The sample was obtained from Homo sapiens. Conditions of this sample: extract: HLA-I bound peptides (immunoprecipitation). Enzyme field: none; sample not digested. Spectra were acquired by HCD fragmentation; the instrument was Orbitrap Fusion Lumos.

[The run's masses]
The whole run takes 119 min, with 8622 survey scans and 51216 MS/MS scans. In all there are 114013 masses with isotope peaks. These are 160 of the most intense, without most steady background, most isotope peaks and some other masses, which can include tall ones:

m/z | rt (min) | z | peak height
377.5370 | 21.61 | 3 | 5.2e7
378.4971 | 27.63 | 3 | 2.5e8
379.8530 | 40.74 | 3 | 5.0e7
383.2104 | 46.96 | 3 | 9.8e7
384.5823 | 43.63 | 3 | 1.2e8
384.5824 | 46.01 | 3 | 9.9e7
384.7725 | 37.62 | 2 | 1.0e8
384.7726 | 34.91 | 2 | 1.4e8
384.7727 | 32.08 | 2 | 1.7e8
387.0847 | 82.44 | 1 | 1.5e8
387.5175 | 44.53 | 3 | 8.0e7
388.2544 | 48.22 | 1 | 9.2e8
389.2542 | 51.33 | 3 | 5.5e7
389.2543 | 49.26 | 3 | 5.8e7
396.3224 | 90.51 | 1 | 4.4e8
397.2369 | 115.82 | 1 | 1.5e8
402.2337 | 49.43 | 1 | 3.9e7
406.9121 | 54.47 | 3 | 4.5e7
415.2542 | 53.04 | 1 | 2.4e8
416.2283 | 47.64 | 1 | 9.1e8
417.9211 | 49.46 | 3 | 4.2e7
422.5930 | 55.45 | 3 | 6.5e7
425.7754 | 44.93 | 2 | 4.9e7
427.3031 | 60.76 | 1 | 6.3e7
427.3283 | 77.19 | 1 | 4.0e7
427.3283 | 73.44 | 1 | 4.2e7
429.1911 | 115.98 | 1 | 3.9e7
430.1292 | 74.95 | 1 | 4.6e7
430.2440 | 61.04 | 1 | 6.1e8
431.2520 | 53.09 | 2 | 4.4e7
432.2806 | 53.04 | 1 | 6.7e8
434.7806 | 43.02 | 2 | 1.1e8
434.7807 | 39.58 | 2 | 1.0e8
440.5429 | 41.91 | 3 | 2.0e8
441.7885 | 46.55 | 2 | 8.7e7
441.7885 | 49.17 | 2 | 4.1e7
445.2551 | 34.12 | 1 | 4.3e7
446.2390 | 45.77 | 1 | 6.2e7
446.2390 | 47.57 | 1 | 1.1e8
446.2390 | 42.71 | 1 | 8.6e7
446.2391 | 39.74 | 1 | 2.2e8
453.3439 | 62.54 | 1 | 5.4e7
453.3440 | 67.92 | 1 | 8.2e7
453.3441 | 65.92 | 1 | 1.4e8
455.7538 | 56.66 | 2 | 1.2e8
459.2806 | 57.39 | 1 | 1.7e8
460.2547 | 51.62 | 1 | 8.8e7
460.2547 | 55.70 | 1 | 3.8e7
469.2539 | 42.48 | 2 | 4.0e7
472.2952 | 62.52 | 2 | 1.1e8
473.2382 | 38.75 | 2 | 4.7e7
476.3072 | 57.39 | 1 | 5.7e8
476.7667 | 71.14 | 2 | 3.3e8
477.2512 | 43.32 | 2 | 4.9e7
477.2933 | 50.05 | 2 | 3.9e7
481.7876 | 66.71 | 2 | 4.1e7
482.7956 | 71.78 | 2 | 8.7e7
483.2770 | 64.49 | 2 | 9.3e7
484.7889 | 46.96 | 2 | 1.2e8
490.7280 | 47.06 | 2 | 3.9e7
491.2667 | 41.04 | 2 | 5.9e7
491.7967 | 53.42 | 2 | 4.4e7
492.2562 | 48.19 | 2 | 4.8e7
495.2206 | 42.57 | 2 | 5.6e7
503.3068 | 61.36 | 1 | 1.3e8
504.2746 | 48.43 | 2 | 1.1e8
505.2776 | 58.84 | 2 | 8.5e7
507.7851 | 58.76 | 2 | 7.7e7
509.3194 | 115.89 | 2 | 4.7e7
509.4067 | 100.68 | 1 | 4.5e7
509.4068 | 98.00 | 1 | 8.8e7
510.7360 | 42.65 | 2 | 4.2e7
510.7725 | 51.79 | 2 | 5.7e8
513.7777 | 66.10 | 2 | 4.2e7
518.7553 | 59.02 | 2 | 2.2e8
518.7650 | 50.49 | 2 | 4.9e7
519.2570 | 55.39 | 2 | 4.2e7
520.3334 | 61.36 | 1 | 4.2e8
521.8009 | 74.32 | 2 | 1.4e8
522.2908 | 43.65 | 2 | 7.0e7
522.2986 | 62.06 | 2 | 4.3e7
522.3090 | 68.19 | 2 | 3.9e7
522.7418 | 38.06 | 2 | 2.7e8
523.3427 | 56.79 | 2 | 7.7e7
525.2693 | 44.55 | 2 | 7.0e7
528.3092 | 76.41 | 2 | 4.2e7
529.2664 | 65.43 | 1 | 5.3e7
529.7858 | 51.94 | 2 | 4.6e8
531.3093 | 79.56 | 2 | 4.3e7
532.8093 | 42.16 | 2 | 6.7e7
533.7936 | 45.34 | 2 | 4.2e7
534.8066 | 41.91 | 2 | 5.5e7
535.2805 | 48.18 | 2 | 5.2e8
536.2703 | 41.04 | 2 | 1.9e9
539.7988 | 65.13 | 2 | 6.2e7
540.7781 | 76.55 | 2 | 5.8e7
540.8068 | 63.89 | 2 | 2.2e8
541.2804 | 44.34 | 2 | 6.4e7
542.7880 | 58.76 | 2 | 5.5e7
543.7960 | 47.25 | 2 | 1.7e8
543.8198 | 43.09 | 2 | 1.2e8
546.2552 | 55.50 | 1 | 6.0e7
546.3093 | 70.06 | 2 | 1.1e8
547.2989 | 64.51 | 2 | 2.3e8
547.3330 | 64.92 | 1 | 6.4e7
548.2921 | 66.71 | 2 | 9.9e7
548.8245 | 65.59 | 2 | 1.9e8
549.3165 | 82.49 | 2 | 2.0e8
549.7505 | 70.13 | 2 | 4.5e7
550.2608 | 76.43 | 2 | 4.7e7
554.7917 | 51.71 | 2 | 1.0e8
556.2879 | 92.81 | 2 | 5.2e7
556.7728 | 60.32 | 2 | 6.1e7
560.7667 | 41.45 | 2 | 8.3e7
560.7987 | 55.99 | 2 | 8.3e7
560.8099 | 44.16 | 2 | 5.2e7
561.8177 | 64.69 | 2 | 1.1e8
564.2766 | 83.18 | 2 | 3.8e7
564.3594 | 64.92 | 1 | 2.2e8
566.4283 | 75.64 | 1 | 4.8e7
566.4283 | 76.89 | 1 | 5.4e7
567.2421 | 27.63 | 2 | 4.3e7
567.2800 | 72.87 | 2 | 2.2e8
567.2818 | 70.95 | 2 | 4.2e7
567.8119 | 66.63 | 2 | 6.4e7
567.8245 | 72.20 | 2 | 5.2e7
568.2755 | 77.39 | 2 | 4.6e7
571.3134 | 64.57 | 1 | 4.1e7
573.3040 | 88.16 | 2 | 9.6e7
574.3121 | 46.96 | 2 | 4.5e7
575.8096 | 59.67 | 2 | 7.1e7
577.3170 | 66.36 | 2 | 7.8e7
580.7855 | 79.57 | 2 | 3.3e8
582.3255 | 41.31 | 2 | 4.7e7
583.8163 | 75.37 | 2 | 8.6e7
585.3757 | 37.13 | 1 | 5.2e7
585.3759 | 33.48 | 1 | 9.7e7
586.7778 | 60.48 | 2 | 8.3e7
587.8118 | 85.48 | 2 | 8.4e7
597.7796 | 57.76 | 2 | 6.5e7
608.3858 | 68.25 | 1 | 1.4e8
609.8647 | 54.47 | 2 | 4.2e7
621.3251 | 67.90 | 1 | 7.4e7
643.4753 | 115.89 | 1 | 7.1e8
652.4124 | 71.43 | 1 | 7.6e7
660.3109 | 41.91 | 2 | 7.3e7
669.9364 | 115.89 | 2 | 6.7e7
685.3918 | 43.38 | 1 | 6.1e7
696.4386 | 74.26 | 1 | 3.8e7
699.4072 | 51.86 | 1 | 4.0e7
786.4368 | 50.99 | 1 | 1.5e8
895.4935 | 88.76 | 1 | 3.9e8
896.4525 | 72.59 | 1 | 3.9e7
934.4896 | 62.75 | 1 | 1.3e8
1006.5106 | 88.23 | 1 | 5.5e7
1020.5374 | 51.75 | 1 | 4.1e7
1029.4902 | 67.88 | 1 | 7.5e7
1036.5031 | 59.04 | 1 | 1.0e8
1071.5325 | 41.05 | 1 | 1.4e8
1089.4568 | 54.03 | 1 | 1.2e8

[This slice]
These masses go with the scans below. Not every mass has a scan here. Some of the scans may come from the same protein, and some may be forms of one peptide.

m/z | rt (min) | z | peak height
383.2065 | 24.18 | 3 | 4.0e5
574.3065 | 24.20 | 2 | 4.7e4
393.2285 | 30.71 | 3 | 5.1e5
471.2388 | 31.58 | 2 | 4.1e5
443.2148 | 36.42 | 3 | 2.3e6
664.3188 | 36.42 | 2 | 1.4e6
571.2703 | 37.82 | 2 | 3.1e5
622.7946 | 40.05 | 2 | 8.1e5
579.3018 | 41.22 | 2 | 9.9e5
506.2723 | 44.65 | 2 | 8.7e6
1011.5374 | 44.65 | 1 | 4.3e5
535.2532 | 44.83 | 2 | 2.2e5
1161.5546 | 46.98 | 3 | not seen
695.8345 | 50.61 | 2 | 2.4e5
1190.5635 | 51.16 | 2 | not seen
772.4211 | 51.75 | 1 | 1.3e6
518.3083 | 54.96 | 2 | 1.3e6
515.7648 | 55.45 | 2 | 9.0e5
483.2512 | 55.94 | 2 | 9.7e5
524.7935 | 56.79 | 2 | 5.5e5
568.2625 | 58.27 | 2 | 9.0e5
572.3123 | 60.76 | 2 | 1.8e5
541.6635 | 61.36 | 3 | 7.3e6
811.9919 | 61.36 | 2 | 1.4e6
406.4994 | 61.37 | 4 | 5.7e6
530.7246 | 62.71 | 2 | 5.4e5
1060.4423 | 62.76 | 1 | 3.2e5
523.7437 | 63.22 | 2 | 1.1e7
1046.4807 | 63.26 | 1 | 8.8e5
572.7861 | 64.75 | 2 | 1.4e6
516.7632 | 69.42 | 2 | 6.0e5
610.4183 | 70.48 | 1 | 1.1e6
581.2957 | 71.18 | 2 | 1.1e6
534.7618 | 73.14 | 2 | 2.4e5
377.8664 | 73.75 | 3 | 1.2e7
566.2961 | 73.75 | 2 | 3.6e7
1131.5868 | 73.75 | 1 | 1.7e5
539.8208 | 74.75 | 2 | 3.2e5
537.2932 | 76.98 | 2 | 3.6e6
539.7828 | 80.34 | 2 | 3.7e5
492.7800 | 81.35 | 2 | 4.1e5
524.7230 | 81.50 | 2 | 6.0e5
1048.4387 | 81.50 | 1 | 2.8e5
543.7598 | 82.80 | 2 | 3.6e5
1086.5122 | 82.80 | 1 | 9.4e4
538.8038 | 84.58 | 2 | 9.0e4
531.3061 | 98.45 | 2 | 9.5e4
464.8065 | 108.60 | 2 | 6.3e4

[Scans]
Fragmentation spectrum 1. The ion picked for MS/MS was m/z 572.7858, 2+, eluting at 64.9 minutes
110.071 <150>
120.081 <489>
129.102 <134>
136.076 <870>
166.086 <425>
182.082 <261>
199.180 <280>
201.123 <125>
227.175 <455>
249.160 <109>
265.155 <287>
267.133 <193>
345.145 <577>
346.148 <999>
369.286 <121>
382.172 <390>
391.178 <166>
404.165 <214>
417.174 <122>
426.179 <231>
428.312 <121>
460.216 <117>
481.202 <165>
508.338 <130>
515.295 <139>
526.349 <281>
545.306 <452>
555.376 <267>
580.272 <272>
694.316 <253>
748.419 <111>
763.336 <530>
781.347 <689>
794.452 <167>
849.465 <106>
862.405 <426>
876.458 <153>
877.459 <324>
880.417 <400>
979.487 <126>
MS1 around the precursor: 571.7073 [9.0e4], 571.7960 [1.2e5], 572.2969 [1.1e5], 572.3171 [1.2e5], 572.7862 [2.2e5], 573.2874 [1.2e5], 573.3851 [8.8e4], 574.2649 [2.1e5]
Candidates:
1. HEDVVNSVVF: 98%
Ions assigned: 110.071 imm. H | 120.081 imm. F | 166.086 y1+ | 265.155 y2+ | 382.172 b7-H2O++ | 391.178 b7++ | 481.202 b4+ | 580.272 b5+ | 694.316 b6+ | 763.336 b7-H2O+ | 781.347 b7+ | 862.405 b8-H2O+ | 880.417 b8+ | 979.487 b9+

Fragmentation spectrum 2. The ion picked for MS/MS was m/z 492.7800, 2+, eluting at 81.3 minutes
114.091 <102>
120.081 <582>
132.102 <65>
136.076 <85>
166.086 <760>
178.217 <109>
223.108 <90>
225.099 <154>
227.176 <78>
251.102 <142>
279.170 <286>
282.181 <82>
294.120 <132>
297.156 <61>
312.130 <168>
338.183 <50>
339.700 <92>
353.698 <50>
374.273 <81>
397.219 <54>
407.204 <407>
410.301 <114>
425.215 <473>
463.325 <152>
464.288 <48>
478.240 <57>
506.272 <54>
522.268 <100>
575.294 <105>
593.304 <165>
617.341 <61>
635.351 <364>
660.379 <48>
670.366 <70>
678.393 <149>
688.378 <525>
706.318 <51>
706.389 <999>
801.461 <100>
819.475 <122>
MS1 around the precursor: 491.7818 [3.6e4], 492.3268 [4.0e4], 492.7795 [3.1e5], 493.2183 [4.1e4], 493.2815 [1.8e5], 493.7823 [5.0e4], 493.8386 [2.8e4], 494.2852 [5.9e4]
Candidates:
1. SHSIPLAIF: 99%
Ions assigned: 120.081 imm. F | 166.086 y1+ | 225.099 b2+ | 279.170 y2+ | 282.181 PLA internal | 294.120 b3-H2O+ | 312.130 b3+ | 338.183 HSI internal | 353.698 b7++ | 397.219 a4+ | 407.204 b4-H2O+ | 425.215 b4+ | 522.268 b5+ | 617.341 b6-H2O+ | 635.351 b6+ | 678.393 a7+ | 688.378 b7-H2O+ | 706.389 b7+ | 801.461 b8-H2O+ | 819.475 b8+

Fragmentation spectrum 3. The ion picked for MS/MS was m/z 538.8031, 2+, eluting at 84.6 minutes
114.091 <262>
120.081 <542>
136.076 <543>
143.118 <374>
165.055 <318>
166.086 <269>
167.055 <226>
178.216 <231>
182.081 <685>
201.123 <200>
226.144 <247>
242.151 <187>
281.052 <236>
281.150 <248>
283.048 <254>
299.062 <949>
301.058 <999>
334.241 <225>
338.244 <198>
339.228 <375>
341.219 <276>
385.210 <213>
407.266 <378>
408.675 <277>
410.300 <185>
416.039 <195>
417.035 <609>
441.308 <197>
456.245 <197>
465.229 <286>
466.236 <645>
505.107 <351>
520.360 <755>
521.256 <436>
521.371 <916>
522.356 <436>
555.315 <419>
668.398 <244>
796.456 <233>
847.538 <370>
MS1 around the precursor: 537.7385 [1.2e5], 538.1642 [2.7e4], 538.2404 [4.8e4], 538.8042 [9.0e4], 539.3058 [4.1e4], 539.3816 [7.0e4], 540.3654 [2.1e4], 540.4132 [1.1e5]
Candidates:
1. AVIGDVLQVY: 99%
Ions assigned: 136.076 imm. Y | 143.118 a2+ | 182.081 y1+ | 281.150 y2+ | 341.219 b4+ | 385.210 VIGD internal | 456.245 b5+ | 555.315 b6+ | 668.398 b7+ | 796.456 b8+

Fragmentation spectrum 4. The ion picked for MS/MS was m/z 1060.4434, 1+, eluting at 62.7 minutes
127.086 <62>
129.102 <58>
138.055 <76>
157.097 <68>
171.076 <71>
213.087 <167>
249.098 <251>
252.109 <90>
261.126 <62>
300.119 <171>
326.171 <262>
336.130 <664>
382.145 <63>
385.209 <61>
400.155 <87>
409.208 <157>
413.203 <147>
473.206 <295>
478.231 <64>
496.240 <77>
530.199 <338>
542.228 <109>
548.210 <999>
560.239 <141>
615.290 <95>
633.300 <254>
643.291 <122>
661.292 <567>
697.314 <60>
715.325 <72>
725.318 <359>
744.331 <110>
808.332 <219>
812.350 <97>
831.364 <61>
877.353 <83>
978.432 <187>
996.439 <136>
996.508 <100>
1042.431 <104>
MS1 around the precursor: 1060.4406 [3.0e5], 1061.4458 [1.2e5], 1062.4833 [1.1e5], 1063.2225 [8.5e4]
Candidates:
1. [-17.0265]-QHSPDLM[+15.9949]SF: 99%
Ions assigned: 213.087 PD internal | 249.098 b2+ | 261.126 LM[+15.9949] internal | 300.119 SPD internal | 326.171 PDL internal | 336.130 b3+ | 382.145 y3-H2O+ | 400.155 y3+ | 413.203 SPDL internal | 473.206 PDLM[+15.9949] internal | 530.199 b5-H2O+ | 548.210 b5+ | 560.239 PDLM[+15.9949]S internal | 633.300 a6+ | 661.292 b6+ | 725.318 y6+ | 744.331 b7-CH4SO+ | 808.332 b7+ | 812.350 y7+ | 831.364 b8-CH4SO+ | 877.353 b8-H2O+ | 996.439 precursor-CH4SO+ | 1042.431 precursor-H2O+

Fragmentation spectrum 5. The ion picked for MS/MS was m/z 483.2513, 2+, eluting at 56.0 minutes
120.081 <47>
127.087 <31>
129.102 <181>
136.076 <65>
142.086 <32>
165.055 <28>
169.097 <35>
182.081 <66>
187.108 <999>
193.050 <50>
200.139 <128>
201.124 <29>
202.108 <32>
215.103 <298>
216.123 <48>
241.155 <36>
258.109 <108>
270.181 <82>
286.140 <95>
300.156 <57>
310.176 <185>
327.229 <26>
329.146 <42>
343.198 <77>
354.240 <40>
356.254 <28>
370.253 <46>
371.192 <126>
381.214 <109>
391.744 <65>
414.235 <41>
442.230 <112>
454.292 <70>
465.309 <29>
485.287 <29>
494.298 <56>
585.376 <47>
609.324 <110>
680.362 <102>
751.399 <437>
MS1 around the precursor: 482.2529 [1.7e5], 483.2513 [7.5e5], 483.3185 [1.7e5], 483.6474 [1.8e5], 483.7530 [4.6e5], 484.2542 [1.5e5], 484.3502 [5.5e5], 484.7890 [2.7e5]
Candidates:
1. DVAADIAKY: 99%
Ions assigned: 136.076 imm. Y | 182.081 y1+ | 187.108 a2+ | 200.139 AK internal | 215.103 b2+ | 258.109 AAD internal | 286.140 b3+ | 300.156 ADI internal | 310.176 y2+ | 371.192 AADI internal | 381.214 y3+ | 494.298 y4+ | 609.324 y5+ | 680.362 y6+ | 751.399 y7+

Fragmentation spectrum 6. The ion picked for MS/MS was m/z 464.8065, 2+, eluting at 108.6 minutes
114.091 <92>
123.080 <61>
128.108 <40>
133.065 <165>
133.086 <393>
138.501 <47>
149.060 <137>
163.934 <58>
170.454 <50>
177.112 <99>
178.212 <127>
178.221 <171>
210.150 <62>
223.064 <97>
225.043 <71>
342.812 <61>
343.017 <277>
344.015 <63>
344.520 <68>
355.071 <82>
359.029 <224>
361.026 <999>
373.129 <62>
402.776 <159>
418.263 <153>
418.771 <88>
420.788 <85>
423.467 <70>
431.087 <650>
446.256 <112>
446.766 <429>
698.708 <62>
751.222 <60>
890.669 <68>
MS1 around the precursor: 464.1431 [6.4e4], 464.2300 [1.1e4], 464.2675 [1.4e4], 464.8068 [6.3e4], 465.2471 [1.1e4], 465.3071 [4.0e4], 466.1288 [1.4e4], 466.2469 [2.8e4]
Candidates: no peptide assigned

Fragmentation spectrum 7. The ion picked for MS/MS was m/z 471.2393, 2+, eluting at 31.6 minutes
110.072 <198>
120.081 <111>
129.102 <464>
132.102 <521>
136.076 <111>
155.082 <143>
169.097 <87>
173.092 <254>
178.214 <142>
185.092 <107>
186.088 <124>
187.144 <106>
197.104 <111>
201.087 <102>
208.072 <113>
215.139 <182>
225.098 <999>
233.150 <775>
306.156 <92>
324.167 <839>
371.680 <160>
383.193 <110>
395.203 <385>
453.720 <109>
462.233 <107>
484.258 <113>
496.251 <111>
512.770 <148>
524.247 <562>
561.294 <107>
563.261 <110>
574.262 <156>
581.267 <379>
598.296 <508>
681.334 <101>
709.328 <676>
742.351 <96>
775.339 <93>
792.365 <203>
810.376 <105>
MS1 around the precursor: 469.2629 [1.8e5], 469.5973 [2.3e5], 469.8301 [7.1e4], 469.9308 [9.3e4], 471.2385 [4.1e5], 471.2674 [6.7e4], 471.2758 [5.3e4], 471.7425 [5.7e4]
Candidates:
1. SHVAEGQTL: 99%
Ions assigned: 110.072 imm. H | 132.102 y1+ | 173.092 AE-CO internal | 186.088 GQ internal | 197.104 a2+ | 201.087 AE internal | 215.139 y2-H2O+ | 225.098 b2+ | 233.150 y2+ | 306.156 b3-H2O+ | 324.167 b3+ | 395.203 b4+ | 462.233 precursor-H2O++ | 496.251 a5+ | 524.247 b5+ | 563.261 b6-H2O+ | 581.267 b6+ | 681.334 a7+ | 709.328 b7+ | 792.365 b8-H2O+ | 810.376 b8+

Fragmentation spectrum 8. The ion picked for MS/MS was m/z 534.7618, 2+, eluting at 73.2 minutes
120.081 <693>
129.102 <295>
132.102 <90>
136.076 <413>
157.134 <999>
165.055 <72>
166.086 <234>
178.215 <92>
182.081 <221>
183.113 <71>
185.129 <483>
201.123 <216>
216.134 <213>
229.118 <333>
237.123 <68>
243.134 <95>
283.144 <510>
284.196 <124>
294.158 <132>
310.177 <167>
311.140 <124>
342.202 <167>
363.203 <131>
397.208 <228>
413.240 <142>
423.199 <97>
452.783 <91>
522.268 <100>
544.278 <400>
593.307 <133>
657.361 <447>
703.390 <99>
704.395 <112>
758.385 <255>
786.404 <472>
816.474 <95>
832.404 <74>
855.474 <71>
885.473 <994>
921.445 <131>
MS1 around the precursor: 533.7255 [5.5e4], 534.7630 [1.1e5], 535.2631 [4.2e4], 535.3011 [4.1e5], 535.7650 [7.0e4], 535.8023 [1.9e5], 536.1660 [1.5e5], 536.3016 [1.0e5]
Candidates:
1. FYVGHIDAF: 99%
Ions assigned: 120.081 imm. F | 136.076 imm. Y | 166.086 y1+ | 237.123 y2+ | 283.144 a2+ | 294.158 VGH internal | 311.140 b2+ | 423.199 GHID internal | 758.385 y7+ | 832.404 b7+ | 921.445 y8+
Likely co-fragmented peptide: AIVEIFSKY (2+), giving 182.081 y1+ | 185.129 b2+ | 284.196 b3+ | 310.177 y2+ | 397.208 y3+ | 413.240 b4+ | 544.278 y4+ | 657.361 y5+ | 786.404 y6+ | 885.473 y7+

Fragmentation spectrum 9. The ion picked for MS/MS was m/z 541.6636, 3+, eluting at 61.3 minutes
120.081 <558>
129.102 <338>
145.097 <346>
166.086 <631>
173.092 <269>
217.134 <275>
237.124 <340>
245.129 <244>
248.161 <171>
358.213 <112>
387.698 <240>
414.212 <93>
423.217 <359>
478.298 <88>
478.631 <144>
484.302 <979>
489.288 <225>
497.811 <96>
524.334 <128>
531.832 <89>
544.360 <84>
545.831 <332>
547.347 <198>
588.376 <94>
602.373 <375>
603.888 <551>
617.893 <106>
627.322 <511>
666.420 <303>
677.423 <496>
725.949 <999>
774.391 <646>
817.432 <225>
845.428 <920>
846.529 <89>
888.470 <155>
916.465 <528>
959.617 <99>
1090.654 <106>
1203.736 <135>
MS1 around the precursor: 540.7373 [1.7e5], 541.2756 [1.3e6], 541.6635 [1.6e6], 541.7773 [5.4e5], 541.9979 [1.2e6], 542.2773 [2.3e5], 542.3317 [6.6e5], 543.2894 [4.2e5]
Candidates:
1. ATPFLVVRHQLLKT: 90%
Ions assigned: 120.081 imm. F | 145.097 a2+ | 173.092 b2+ | 248.161 y2+ | 358.213 PFL internal | 484.302 y12+++ | 497.811 y8++ | 547.347 y9++ | 603.888 y10++ | 677.423 y11++ | 725.949 y12++

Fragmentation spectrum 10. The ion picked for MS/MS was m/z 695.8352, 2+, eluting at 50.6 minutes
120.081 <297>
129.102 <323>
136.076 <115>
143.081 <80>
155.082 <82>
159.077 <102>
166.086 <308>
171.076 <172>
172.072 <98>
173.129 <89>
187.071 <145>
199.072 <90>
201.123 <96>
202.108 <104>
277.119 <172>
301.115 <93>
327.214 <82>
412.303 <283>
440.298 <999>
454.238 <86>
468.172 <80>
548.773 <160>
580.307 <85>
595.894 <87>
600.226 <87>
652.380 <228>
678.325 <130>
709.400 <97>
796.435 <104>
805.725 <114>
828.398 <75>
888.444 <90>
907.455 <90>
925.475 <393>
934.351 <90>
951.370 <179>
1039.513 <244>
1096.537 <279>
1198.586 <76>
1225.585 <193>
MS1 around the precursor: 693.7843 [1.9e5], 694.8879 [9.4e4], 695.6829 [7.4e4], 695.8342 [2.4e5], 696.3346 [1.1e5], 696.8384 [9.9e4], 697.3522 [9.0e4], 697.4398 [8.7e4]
Candidates:
1. VRAIPDGSENGEF: 99%
Ions assigned: 120.081 imm. F | 159.077 GE-CO internal | 166.086 y1+ | 172.072 NG internal | 187.071 GE internal | 277.119 y2-H2O+ | 301.115 ENG internal | 327.214 b3+ | 412.303 a4+ | 440.298 b4+ | 454.238 b9-H2O++ | 548.773 b11++ | 600.226 PDGSEN internal | 652.380 b6+ | 709.400 b7+ | 796.435 b8+ | 925.475 b9+ | 934.351 y9-NH3+ | 951.370 y9+ | 1039.513 b10+ | 1096.537 b11+ | 1225.585 b12+

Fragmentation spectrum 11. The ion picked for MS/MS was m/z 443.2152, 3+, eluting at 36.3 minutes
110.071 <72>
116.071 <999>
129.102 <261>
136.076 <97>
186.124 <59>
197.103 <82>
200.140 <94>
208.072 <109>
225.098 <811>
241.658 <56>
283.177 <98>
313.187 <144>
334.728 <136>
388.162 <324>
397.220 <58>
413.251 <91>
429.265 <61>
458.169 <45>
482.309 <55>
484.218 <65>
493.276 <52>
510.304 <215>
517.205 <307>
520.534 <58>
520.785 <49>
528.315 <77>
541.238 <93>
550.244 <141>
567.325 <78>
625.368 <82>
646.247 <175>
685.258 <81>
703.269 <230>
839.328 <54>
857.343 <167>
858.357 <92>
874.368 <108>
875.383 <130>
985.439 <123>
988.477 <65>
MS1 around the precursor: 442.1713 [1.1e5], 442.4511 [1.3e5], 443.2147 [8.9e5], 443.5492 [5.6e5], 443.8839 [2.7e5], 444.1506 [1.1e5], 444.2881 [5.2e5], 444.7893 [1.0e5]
Candidates:
1. SHYEEGPGKNLP: 99%
Ions assigned: 110.071 imm. H | 116.071 y1+ | 136.076 imm. Y | 186.124 GK internal | 197.103 a2+ | 225.098 b2+ | 283.177 PGK internal | 313.187 y6++ | 388.162 b3+ | 397.220 PGKN internal | 413.251 GKNL internal | 484.218 b9-H2O++ | 510.304 PGKNL internal | 517.205 b4+ | 528.315 y5+ | 541.238 b10-H2O++ | 550.244 b10++ | 625.368 y6+ | 646.247 b5+ | 685.258 b6-H2O+ | 703.269 b6+ | 839.328 b8-H2O+ | 857.343 b8+ | 985.439 b9+

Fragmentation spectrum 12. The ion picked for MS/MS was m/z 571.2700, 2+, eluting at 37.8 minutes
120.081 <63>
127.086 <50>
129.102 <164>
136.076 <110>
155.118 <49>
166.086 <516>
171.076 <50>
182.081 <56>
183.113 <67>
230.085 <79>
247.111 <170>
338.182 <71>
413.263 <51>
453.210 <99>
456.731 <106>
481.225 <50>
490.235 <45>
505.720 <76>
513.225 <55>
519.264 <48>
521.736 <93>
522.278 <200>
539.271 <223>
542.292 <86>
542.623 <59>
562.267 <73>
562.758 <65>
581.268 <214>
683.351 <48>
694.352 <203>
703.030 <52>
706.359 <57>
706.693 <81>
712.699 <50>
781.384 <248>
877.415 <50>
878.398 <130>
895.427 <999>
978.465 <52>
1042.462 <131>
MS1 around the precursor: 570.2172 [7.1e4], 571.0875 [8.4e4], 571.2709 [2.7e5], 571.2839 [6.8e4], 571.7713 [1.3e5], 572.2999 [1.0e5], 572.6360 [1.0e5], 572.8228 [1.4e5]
Candidates:
1. VM[+15.9949]NSLQDRY: 99%
Ions assigned: 136.076 imm. Y | 182.081 y1+ | 183.113 b2-CH4SO+ | 247.111 b2+ | 338.182 y2+ | 453.210 y3+ | 513.225 y8-NH3++ | 521.736 y8++ | 539.271 precursor-CH4SO++ | 562.267 precursor-H2O++ | 562.758 precursor-NH3++ | 581.268 y4+ | 694.352 y5+ | 781.384 y6+ | 877.415 y7-H2O+ | 878.398 y7-NH3+ | 895.427 y7+ | 978.465 y8-CH4SO+ | 1042.462 y8+

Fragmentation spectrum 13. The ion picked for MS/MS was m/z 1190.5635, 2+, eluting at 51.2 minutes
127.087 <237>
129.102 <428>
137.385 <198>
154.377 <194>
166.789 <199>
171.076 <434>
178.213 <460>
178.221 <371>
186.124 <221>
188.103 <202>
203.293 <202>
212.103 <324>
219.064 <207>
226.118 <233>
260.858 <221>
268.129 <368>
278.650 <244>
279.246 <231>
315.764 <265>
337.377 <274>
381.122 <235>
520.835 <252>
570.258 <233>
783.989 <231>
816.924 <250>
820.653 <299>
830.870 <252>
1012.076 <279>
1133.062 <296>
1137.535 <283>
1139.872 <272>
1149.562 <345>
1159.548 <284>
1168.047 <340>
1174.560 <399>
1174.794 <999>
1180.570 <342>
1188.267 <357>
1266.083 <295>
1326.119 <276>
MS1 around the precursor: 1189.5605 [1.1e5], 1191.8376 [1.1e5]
Candidates: unidentified

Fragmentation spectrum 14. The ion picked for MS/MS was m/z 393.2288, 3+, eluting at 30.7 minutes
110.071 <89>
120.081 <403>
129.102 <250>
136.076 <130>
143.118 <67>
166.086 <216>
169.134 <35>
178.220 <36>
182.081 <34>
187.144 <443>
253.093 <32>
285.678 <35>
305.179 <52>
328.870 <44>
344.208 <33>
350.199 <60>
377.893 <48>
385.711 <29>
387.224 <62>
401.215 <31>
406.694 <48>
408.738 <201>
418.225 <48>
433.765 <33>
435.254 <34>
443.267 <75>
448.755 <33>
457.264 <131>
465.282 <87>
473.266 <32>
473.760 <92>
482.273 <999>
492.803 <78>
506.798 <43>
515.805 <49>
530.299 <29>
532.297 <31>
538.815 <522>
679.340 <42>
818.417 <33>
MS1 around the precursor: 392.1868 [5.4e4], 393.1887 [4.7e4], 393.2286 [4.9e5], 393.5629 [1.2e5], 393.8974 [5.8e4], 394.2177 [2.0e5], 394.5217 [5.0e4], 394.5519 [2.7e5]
Candidates:
1. TIKREREVF: 99%
Ions assigned: 120.081 imm. F | 166.086 y1+ | 187.144 a2+ | 387.224 precursor-H2O+++ | 418.225 y6++ | 448.755 b7-NH3++ | 457.264 b7++ | 473.266 y7-H2O++ | 473.760 y7-NH3++ | 482.273 y7++ | 506.798 b8++ | 530.299 y8-NH3++ | 538.815 y8++ | 679.340 y5+ | 818.417 y6-NH3+

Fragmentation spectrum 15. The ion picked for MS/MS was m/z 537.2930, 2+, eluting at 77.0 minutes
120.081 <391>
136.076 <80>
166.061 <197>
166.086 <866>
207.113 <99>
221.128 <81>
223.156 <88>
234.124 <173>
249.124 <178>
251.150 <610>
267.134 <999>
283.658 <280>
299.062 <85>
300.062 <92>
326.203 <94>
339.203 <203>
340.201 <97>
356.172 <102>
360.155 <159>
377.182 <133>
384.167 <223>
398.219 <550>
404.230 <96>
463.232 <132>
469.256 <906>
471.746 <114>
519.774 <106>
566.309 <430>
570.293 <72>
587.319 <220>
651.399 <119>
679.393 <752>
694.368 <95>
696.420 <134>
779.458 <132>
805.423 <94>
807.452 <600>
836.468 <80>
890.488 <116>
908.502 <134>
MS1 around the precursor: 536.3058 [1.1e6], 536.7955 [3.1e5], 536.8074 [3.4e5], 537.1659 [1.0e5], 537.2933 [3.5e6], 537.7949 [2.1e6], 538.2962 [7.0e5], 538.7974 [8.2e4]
Candidates:
1. IHFAPLQTF: 99%
Ions assigned: 120.081 imm. F | 166.086 y1+ | 223.156 a2+ | 249.124 y2-H2O+ | 251.150 b2+ | 267.134 y2+ | 283.658 b5++ | 339.203 PLQ internal | 340.201 b6++ | 356.172 HFA internal | 377.182 y3-H2O+ | 398.219 b3+ | 404.230 b7++ | 469.256 b4+ | 471.746 y8-H2O++ | 566.309 b5+ | 587.319 y5-H2O+ | 651.399 a6+ | 679.393 b6+ | 779.458 a7+ | 805.423 y7-H2O+ | 807.452 b7+ | 890.488 b8-H2O+ | 908.502 b8+

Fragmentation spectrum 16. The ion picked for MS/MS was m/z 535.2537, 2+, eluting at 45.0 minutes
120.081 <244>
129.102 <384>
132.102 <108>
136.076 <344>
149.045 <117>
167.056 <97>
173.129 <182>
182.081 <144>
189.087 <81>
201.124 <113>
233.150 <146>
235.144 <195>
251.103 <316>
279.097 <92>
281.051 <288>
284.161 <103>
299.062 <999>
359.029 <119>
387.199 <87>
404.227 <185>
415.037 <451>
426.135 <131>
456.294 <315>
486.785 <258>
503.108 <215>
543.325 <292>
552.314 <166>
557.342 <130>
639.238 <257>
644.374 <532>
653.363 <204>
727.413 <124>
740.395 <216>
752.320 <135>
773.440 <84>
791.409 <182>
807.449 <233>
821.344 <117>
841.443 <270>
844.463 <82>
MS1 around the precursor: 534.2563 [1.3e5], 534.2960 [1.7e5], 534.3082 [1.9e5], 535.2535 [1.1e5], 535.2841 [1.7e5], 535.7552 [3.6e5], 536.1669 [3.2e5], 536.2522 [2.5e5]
Candidates:
1. DYM[+15.9949]TSPARL: 99%
Ions assigned: 132.102 y1+ | 136.076 imm. Y | 251.103 a2+ | 279.097 b2+ | 387.199 y7-H2O++ | 426.135 b3+ | 456.294 y4+ | 543.325 y5+ | 644.374 y6+ | 727.413 y7-CH4SO+ | 791.409 y7+

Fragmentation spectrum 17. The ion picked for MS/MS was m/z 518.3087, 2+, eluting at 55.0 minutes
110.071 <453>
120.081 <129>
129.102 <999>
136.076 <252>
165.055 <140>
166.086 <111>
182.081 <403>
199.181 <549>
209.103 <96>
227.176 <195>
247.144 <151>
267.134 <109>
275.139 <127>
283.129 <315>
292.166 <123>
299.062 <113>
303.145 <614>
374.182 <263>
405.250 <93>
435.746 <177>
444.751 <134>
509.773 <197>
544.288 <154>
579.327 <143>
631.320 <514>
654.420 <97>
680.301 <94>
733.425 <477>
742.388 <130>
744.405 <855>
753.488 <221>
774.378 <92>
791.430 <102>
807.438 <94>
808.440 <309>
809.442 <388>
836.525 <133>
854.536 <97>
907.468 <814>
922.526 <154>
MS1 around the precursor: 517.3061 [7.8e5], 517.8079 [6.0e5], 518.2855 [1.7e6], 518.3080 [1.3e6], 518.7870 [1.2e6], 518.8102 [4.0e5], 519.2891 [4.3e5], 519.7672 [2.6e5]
Candidates:
1. IIEKGLVTY: 99%
Ions assigned: 136.076 imm. Y | 182.081 y1+ | 199.181 a2+ | 227.176 b2+ | 283.129 y2+ | 654.420 b6+ | 753.488 b7+ | 791.430 y7-H2O+ | 809.442 y7+ | 836.525 b8-H2O+ | 854.536 b8+ | 922.526 y8+
Likely co-fragmented peptide: KYLSGIAHF (2+), giving 166.086 y1+ | 292.166 b2+ | 303.145 y2+ | 374.182 y3+ | 405.250 b3+ | 544.288 y5+ | 631.320 y6+ | 733.425 b7+ | 744.405 y7+ | 907.468 y8+

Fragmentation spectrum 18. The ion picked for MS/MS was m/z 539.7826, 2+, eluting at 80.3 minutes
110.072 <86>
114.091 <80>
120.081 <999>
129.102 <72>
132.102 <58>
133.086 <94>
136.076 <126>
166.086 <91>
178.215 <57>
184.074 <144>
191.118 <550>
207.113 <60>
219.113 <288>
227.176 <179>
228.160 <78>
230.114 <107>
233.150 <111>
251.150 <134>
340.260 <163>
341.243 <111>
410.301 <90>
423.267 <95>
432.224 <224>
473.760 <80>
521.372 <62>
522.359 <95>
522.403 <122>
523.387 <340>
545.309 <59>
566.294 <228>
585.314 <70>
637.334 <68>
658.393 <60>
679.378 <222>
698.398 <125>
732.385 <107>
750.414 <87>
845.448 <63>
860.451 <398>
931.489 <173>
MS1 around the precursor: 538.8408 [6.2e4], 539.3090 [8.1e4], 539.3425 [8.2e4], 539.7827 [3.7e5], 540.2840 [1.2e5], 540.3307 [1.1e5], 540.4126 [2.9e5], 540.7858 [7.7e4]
Candidates:
1. FASDLLHLY: 99%
Ions assigned: 110.072 imm. H | 120.081 imm. F | 136.076 imm. Y | 191.118 a2+ | 219.113 b2+ | 227.176 LL internal | 251.150 LH internal | 432.224 y3+ | 545.309 y4+ | 658.393 y5+ | 860.451 y7+ | 931.489 y8+

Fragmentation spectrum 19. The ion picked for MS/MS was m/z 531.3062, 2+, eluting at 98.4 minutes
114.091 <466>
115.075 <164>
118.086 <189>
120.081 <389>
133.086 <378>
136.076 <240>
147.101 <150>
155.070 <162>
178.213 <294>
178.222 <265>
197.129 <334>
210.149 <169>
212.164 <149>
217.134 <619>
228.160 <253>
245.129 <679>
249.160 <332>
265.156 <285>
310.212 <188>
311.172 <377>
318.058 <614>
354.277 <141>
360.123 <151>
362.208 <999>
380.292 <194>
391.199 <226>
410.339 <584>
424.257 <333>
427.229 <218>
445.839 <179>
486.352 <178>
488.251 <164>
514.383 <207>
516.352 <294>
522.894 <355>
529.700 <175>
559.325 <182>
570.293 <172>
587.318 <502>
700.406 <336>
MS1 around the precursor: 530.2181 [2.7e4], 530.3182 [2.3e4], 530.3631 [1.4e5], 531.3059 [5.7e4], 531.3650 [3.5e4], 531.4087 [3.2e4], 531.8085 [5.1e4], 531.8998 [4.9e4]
Candidates:
1. IYNPVIPFV: 99%
Ions assigned: 118.086 y1+ | 120.081 imm. F | 136.076 imm. Y | 249.160 a2+ | 265.156 y2+ | 310.212 PVI internal | 311.172 NPV internal | 362.208 y3+ | 391.199 b3+ | 424.257 NPVI internal | 488.251 b4+ | 559.325 a5+ | 570.293 b5-NH3+ | 587.318 b5+ | 700.406 b6+

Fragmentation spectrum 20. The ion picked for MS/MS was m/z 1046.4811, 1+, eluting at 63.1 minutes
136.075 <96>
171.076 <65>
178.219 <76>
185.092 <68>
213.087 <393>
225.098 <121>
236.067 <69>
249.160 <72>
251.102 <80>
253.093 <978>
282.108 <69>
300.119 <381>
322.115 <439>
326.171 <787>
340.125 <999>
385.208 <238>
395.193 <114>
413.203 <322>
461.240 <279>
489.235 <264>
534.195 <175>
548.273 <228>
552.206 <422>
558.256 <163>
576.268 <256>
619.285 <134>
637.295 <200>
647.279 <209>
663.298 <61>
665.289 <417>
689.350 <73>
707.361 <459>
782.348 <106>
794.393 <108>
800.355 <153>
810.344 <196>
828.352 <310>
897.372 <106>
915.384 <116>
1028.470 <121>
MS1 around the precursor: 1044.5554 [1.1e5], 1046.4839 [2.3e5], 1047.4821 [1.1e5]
Candidates:
1. DHSPDLYSL: 99%
Ions assigned: 136.075 imm. Y | 185.092 SP internal | 213.087 PD internal | 225.098 a2+ | 251.102 YS internal | 253.093 b2+ | 282.108 SPD-H2O internal | 300.119 SPD internal | 326.171 PDL internal | 340.125 b3+ | 413.203 SPDL internal | 489.235 PDLY internal | 534.195 b5-H2O+ | 552.206 b5+ | 576.268 PDLYS internal | 637.295 a6+ | 647.279 b6-H2O+ | 665.289 b6+ | 689.350 y6-H2O+ | 707.361 y6+ | 794.393 y7+ | 800.355 a7+ | 810.344 b7-H2O+ | 828.352 b7+ | 897.372 b8-H2O+ | 915.384 b8+ | 1028.470 precursor-H2O+

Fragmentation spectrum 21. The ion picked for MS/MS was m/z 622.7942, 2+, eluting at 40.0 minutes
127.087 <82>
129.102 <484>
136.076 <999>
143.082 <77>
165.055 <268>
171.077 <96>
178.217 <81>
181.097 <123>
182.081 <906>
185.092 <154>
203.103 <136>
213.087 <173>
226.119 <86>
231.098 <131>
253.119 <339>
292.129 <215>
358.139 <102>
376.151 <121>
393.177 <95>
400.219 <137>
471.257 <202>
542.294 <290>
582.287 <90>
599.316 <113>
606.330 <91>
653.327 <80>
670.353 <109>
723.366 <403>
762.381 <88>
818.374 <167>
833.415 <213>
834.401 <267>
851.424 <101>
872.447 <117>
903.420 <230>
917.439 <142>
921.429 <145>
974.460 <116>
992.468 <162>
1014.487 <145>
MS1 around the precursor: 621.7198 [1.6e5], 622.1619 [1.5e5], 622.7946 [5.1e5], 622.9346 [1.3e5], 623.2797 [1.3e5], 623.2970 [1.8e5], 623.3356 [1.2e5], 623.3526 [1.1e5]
Candidates:
1. ETYQGDKVAAY: 99%
Ions assigned: 136.076 imm. Y | 143.082 AA internal | 182.081 y1+ | 203.103 a2+ | 213.087 b2-H2O+ | 231.098 b2+ | 253.119 y2+ | 292.129 YQ internal | 376.151 b3-H2O+ | 393.177 TYQ internal | 400.219 GDKV internal | 723.366 y7+ | 833.415 y8-H2O+ | 834.401 y8-NH3+ | 851.424 y8+ | 903.420 b8-H2O+ | 921.429 b8+ | 974.460 b9-H2O+ | 992.468 b9+ | 1014.487 y9+

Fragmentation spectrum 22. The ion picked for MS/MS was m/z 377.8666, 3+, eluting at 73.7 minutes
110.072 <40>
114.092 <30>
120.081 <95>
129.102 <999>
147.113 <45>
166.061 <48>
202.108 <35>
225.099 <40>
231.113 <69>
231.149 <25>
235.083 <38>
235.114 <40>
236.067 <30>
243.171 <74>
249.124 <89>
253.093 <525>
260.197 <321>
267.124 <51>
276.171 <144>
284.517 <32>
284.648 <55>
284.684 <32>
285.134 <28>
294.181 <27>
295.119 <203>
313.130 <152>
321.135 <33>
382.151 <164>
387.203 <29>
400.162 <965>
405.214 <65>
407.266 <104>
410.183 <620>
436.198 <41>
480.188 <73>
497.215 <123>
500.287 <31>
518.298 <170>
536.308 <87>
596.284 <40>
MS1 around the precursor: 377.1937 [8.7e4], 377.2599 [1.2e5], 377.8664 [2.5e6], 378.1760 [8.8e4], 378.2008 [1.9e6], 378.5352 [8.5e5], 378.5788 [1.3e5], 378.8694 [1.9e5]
Candidates:
1. DHFPVEFKL: 99%
Ions assigned: 110.072 imm. H | 114.092 y1-H2O+ | 120.081 imm. F | 225.099 a2+ | 235.083 b2-H2O+ | 243.171 y2-NH3+ | 253.093 b2+ | 260.197 y2+ | 276.171 FK internal | 285.134 HF internal | 382.151 b3-H2O+ | 387.203 EFK-H2O internal | 400.162 b3+ | 405.214 EFK internal | 407.266 y3+ | 497.215 b4+ | 518.298 y4-H2O+ | 536.308 y4+ | 596.284 b5+

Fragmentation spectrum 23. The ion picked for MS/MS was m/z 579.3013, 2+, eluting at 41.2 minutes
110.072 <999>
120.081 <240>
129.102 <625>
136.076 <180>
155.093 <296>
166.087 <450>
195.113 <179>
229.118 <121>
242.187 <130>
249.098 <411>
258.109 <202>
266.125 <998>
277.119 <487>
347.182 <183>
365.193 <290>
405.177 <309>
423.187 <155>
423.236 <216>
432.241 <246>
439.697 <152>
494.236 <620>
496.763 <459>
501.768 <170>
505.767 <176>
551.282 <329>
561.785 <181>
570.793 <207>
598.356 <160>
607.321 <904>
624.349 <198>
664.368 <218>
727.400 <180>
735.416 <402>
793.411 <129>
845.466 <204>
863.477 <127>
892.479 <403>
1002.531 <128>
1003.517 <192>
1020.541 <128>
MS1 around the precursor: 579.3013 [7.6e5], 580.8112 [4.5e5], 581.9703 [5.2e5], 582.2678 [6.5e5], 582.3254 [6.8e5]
Candidates:
1. HQVEIKQEF: 99%
Ions assigned: 110.072 imm. H | 120.081 imm. F | 166.087 y1+ | 229.118 VE internal | 242.187 IK internal | 249.098 b2-NH3+ | 258.109 QE internal | 266.125 b2+ | 277.119 y2-H2O+ | 347.182 b3-H2O+ | 365.193 b3+ | 405.177 y3-H2O+ | 423.187 y3+ | 423.236 b7-H2O++ | 432.241 b7++ | 494.236 b4+ | 496.763 b8++ | 501.768 y8-H2O++ | 551.282 y4+ | 570.793 precursor-NH3++ | 607.321 b5+ | 664.368 y5+ | 735.416 b6+ | 793.411 y6+ | 845.466 b7-H2O+ | 863.477 b7+ | 892.479 y7+ | 1002.531 y8-H2O+ | 1003.517 y8-NH3+ | 1020.541 y8+

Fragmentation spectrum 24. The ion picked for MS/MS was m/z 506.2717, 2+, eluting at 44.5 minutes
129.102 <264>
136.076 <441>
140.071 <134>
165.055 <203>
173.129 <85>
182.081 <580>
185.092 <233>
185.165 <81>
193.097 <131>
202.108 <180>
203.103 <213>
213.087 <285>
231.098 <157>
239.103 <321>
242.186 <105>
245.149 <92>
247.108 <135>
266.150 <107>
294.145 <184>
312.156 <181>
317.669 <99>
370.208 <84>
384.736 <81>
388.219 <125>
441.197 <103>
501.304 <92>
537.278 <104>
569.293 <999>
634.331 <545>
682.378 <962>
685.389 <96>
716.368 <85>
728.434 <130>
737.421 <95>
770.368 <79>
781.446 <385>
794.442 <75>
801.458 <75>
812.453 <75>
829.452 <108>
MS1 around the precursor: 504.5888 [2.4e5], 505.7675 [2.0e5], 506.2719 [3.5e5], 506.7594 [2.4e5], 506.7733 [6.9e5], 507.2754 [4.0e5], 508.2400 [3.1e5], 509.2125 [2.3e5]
Candidates:
1. ETVLKTTGY: 99%
Ions assigned: 136.076 imm. Y | 182.081 y1+ | 203.103 a2+ | 213.087 b2-H2O+ | 231.098 b2+ | 239.103 y2+ | 242.186 LK internal | 312.156 b3-H2O+ | 388.219 KTTG internal | 441.197 y4+ | 569.293 y5+ | 682.378 y6+ | 781.446 y7+ | 812.453 b8-H2O+

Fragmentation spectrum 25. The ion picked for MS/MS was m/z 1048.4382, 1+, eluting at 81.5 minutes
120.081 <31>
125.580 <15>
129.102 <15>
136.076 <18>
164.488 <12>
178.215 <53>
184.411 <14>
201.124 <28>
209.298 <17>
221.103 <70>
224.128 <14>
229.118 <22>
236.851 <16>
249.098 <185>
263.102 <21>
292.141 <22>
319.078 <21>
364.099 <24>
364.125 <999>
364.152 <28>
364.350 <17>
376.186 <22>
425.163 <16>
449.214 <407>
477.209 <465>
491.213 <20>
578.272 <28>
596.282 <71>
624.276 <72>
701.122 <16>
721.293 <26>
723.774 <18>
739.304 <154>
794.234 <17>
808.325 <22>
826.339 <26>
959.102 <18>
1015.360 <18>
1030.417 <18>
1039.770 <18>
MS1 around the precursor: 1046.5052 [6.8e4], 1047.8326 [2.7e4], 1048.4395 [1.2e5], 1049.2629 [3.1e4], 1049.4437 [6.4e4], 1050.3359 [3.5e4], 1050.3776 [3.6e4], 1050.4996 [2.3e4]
Candidates:
1. [-17.0265]-QHDLFDSGF: 99%
Ions assigned: 120.081 imm. F | 201.124 DL-CO internal | 221.103 a2+ | 229.118 DL internal | 249.098 b2+ | 263.102 FD internal | 364.125 b3+ | 376.186 DLF internal | 425.163 y4+ | 449.214 a4+ | 477.209 b4+ | 491.213 DLFD internal | 596.282 a5+ | 624.276 b5+ | 721.293 b6-H2O+ | 739.304 b6+ | 808.325 b7-H2O+ | 826.339 b7+ | 1030.417 precursor-H2O+

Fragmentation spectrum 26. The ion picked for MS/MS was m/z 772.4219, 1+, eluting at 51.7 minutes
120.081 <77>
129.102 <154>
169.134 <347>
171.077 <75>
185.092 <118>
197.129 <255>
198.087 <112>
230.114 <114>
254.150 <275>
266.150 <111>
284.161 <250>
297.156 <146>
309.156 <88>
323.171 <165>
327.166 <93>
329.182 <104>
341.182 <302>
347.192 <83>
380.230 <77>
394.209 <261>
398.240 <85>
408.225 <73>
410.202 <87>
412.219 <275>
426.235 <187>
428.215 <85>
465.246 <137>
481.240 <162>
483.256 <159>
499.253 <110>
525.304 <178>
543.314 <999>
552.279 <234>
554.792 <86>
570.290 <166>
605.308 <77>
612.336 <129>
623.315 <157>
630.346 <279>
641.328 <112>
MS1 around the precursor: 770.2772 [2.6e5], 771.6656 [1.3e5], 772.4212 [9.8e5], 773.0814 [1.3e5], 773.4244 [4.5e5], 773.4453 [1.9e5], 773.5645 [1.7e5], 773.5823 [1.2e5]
Candidates:
1. AASPVGSAL: 99%
Ions assigned: 169.134 PV-CO internal | 185.092 SP internal | 197.129 PV internal | 230.114 b3+ | 254.150 PVG internal | 266.150 SPV-H2O internal | 284.161 SPV internal | 309.156 b4-H2O+ | 327.166 b4+ | 329.182 y4-H2O+ | 341.182 SPVG internal | 347.192 y4+ | 398.240 a5+ | 408.225 b5-H2O+ | 412.219 PVGSA internal | 426.235 b5+ | 465.246 b6-H2O+ | 483.256 b6+ | 525.304 y6-H2O+ | 543.314 y6+ | 552.279 b7-H2O+ | 570.290 b7+ | 612.336 y7-H2O+ | 623.315 b8-H2O+ | 630.346 y7+ | 641.328 b8+

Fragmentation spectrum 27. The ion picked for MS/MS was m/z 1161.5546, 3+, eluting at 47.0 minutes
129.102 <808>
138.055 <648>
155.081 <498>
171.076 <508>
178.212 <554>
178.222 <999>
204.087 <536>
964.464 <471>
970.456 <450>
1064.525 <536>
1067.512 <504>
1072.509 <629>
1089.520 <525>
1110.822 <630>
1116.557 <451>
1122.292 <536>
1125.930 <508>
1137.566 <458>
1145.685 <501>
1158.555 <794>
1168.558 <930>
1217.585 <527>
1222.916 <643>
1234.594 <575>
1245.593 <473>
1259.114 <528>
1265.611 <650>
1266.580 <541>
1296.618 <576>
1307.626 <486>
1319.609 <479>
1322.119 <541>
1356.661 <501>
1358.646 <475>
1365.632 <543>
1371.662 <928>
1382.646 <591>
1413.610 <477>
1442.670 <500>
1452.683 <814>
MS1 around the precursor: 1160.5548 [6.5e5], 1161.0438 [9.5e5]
Candidates: no confident match

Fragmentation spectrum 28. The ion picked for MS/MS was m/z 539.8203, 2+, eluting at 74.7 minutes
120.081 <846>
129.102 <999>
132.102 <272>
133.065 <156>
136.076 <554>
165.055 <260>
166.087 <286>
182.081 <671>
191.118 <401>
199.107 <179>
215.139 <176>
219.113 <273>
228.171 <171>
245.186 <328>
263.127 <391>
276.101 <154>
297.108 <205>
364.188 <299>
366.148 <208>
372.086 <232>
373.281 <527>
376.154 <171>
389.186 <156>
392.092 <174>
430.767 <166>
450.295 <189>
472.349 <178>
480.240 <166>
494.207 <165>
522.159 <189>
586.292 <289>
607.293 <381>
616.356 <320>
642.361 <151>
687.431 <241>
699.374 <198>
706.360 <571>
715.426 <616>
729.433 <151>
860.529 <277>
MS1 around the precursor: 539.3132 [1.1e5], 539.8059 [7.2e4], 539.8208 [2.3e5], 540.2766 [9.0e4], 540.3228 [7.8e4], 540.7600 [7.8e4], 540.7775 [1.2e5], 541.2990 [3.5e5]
Candidates:
1. FAM[+15.9949]QLVKIL: 99%
Ions assigned: 120.081 imm. F | 132.102 y1+ | 191.118 a2+ | 219.113 b2+ | 245.186 y2+ | 366.148 b3+ | 373.281 y3+ | 389.186 M[+15.9949]QL internal | 430.767 y7++ | 472.349 y4+ | 494.207 b4+ | 607.293 b5+ | 642.361 b6-CH4SO+ | 706.360 b6+ | 860.529 y7+

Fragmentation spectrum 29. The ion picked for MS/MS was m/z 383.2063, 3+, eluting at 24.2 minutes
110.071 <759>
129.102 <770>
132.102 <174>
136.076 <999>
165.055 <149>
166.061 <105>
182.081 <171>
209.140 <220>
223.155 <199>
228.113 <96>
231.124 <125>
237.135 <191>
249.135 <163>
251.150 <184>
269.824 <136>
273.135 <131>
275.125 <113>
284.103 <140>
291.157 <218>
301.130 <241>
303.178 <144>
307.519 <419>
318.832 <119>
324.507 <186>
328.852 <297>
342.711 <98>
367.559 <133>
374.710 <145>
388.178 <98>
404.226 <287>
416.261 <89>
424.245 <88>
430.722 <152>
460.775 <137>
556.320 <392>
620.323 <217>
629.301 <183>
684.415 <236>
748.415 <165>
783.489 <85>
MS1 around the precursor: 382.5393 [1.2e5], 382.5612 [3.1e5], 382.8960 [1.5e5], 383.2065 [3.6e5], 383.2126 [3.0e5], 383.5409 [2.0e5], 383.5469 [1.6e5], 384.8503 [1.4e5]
Candidates:
1. YHVKGM[+15.9949]QRI: 99%
Ions assigned: 110.071 imm. H | 132.102 y1+ | 136.076 imm. Y | 273.135 a2+ | 301.130 b2+ | 328.852 y8+++ | 342.711 y6-CH4SO++ | 374.710 y6++ | 416.261 y3+ | 424.245 y7++ | 556.320 y5-CH4SO+ | 620.323 y5+ | 684.415 y6-CH4SO+ | 748.415 y6+ | 783.489 y7-CH4SO+

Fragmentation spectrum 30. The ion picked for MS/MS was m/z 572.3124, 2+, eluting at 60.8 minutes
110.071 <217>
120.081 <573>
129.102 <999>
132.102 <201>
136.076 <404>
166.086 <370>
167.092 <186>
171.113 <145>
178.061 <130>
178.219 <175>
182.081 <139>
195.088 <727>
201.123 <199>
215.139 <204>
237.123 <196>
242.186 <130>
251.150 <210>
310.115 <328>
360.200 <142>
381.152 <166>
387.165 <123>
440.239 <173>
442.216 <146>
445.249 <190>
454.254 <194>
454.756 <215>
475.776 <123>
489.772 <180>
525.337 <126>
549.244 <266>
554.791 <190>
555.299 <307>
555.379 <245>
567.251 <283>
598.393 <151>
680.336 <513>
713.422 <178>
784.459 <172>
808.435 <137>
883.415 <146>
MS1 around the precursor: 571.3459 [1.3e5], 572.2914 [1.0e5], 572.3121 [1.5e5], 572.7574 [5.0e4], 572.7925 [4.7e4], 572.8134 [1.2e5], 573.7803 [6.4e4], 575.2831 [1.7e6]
Candidates:
1. GHDASVLKVAF: 99%
Ions assigned: 110.071 imm. H | 120.081 imm. F | 166.086 y1+ | 167.092 a2+ | 171.113 VA internal | 195.088 b2+ | 237.123 y2+ | 242.186 LK internal | 310.115 b3+ | 381.152 b4+ | 445.249 b9-H2O++ | 454.254 b9++ | 454.756 b9++ isotope | 489.772 b10++ | 549.244 b6-H2O+ | 567.251 b6+ | 680.336 b7+ | 808.435 b8+

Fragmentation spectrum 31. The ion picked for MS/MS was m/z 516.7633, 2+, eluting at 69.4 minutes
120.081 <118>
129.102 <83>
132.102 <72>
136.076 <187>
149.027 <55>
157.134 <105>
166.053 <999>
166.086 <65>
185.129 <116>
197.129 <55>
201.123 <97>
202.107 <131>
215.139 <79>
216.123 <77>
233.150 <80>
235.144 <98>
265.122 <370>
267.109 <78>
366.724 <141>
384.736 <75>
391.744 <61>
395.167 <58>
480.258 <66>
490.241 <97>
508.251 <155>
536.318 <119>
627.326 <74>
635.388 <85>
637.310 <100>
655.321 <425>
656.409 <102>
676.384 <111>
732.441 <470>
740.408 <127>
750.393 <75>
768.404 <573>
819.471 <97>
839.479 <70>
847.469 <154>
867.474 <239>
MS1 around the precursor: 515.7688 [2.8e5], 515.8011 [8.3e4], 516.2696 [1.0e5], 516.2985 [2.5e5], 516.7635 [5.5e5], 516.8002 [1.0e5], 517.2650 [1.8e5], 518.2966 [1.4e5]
Candidates:
1. EHAGLFLVM[+15.9949]: 99%
Ions assigned: 120.081 imm. F | 166.053 y1+ | 201.123 y2-CH4SO+ | 265.122 y2+ | 267.109 b2+ | 395.167 b4+ | 480.258 a5+ | 490.241 b5-H2O+ | 508.251 b5+ | 627.326 a6+ | 637.310 b6-H2O+ | 655.321 b6+ | 740.408 a7+ | 750.393 b7-H2O+ | 768.404 b7+ | 839.479 a8+ | 867.474 b8+

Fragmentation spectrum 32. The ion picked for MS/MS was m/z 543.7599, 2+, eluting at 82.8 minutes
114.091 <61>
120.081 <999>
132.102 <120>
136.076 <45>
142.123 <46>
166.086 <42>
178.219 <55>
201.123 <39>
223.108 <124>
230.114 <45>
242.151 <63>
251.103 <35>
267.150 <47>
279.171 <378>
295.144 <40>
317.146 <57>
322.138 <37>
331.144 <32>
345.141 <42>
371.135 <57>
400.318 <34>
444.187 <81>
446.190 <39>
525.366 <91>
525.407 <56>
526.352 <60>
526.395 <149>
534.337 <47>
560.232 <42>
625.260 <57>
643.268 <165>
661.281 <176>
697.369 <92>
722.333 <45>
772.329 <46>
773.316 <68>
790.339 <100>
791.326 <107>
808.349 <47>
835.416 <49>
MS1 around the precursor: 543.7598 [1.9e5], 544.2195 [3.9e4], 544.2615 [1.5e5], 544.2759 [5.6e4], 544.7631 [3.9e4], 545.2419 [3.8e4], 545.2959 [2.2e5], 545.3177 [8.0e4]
Candidates:
1. TQDTNTFFL: 99%
Ions assigned: 114.091 y1-H2O+ | 120.081 imm. F | 132.102 y1+ | 230.114 b2+ | 267.150 FF-CO internal | 279.171 y2+ | 295.144 FF internal | 317.146 a3+ | 345.141 b3+ | 446.190 b4+ | 560.232 b5+ | 643.268 b6-H2O+ | 661.281 b6+ | 790.339 b7-H2O+ | 791.326 b7-NH3+ | 808.349 b7+

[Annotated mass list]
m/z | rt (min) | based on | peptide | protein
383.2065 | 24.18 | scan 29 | YHVKGM[+15.9949]QRI | DLC1
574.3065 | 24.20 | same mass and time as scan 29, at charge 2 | YHVKGM[+15.9949]QRI | DLC1
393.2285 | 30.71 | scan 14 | TIKREREVF | CNOT1
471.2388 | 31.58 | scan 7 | SHVAEGQTL | HSPG2
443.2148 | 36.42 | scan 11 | SHYEEGPGKNLP | COX7C
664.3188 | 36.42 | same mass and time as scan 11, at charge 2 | SHYEEGPGKNLP | COX7C
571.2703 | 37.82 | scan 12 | VM[+15.9949]NSLQDRY | ARFGAP2
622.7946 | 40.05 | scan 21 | ETYQGDKVAAY | HSPG2
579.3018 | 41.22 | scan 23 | HQVEIKQEF | GK3 (or a close relative)
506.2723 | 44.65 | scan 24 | ETVLKTTGY | ARFGAP3
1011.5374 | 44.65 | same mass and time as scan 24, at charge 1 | ETVLKTTGY | ARFGAP3
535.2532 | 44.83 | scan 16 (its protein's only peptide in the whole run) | DYM[+15.9949]TSPARL | ABI1 (rests on one peptide)
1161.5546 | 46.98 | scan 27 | unknown | -
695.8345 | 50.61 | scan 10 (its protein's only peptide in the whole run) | VRAIPDGSENGEF | HKDC1 (rests on one peptide)
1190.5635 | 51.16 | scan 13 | unknown | -
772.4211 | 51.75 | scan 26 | AASPVGSAL | SLC16A11
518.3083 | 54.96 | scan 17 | IIEKGLVTY | CNOT1
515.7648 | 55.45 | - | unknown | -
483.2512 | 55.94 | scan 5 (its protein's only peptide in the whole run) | DVAADIAKY | ZMYND8 (rests on one peptide)
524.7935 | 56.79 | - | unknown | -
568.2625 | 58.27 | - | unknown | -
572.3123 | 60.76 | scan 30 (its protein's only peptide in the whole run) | GHDASVLKVAF | TBL3 (rests on one peptide)
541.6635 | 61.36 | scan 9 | ATPFLVVRHQLLKT | COX7C
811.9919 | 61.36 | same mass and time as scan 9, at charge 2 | ATPFLVVRHQLLKT | COX7C
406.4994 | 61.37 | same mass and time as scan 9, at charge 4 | ATPFLVVRHQLLKT | COX7C
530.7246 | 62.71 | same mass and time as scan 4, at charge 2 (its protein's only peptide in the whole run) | [-17.0265]-QHSPDLM[+15.9949]SF | FANCL (rests on one peptide)
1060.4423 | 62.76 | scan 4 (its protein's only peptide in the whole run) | [-17.0265]-QHSPDLM[+15.9949]SF | FANCL (rests on one peptide)
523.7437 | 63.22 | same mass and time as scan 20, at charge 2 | DHSPDLYSL | ATP6AP2
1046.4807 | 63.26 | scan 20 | DHSPDLYSL | ATP6AP2
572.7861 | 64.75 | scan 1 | HEDVVNSVVF | FBXW5
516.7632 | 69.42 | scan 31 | EHAGLFLVM[+15.9949] | ACADSB
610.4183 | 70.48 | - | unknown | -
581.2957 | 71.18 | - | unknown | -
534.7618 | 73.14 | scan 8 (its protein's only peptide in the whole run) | FYVGHIDAF | ICE2 (rests on one peptide)
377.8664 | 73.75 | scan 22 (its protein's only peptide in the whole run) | DHFPVEFKL | DNASE1L3 (rests on one peptide)
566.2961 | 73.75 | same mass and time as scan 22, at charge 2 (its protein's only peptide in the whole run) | DHFPVEFKL | DNASE1L3 (rests on one peptide)
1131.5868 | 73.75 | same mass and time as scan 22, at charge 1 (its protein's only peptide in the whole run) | DHFPVEFKL | DNASE1L3 (rests on one peptide)
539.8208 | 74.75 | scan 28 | FAM[+15.9949]QLVKIL | CNOT1
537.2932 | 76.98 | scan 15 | IHFAPLQTF | ACADSB
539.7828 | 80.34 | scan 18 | FASDLLHLY | SLC16A11
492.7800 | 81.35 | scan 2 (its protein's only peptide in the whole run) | SHSIPLAIF | GLTPD2 (rests on one peptide)
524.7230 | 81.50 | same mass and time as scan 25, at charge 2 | [-17.0265]-QHDLFDSGF | ALYREF
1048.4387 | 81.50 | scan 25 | [-17.0265]-QHDLFDSGF | ALYREF
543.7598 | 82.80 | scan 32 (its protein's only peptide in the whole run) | TQDTNTFFL | FLAD1 (rests on one peptide)
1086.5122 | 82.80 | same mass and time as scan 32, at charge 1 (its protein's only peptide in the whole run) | TQDTNTFFL | FLAD1 (rests on one peptide)
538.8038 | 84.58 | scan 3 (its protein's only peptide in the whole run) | AVIGDVLQVY | DDX50 (rests on one peptide)
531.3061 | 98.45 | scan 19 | IYNPVIPFV | LGALS8
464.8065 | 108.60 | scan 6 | unknown | -

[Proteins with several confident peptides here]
- Scans 7 and 21: 2 peptides of Basement membrane-specific heparan sulfate proteoglycan core protein (HSPG2, P98160). These scans cover residues 1401-1411 and 2161-2169 of its 4391 residues.
- Scans 9 and 11: 2 peptides of Cytochrome c oxidase subunit 7C, mitochondrial (COX7C, P15954). These scans cover residues 17-28 and 50-63 of its 63 residues.
- Scans 14, 17 and 28: 3 peptides of CCR4-NOT transcription complex subunit 1 (CNOT1, A5YKK6). These scans cover residues 880-888, 920-928 and 1761-1769 of its 2376 residues.
- Scans 15 and 31: 2 peptides of Short/branched chain specific acyl-CoA dehydrogenase, mitochondrial (ACADSB, P45954). These scans cover residues 49-57 and 212-220 of its 432 residues.
- Scans 18 and 26: 2 peptides of Monocarboxylate transporter 11 (SLC16A11, Q8NCK7). These scans cover residues 90-98 and 124-132 of its 471 residues.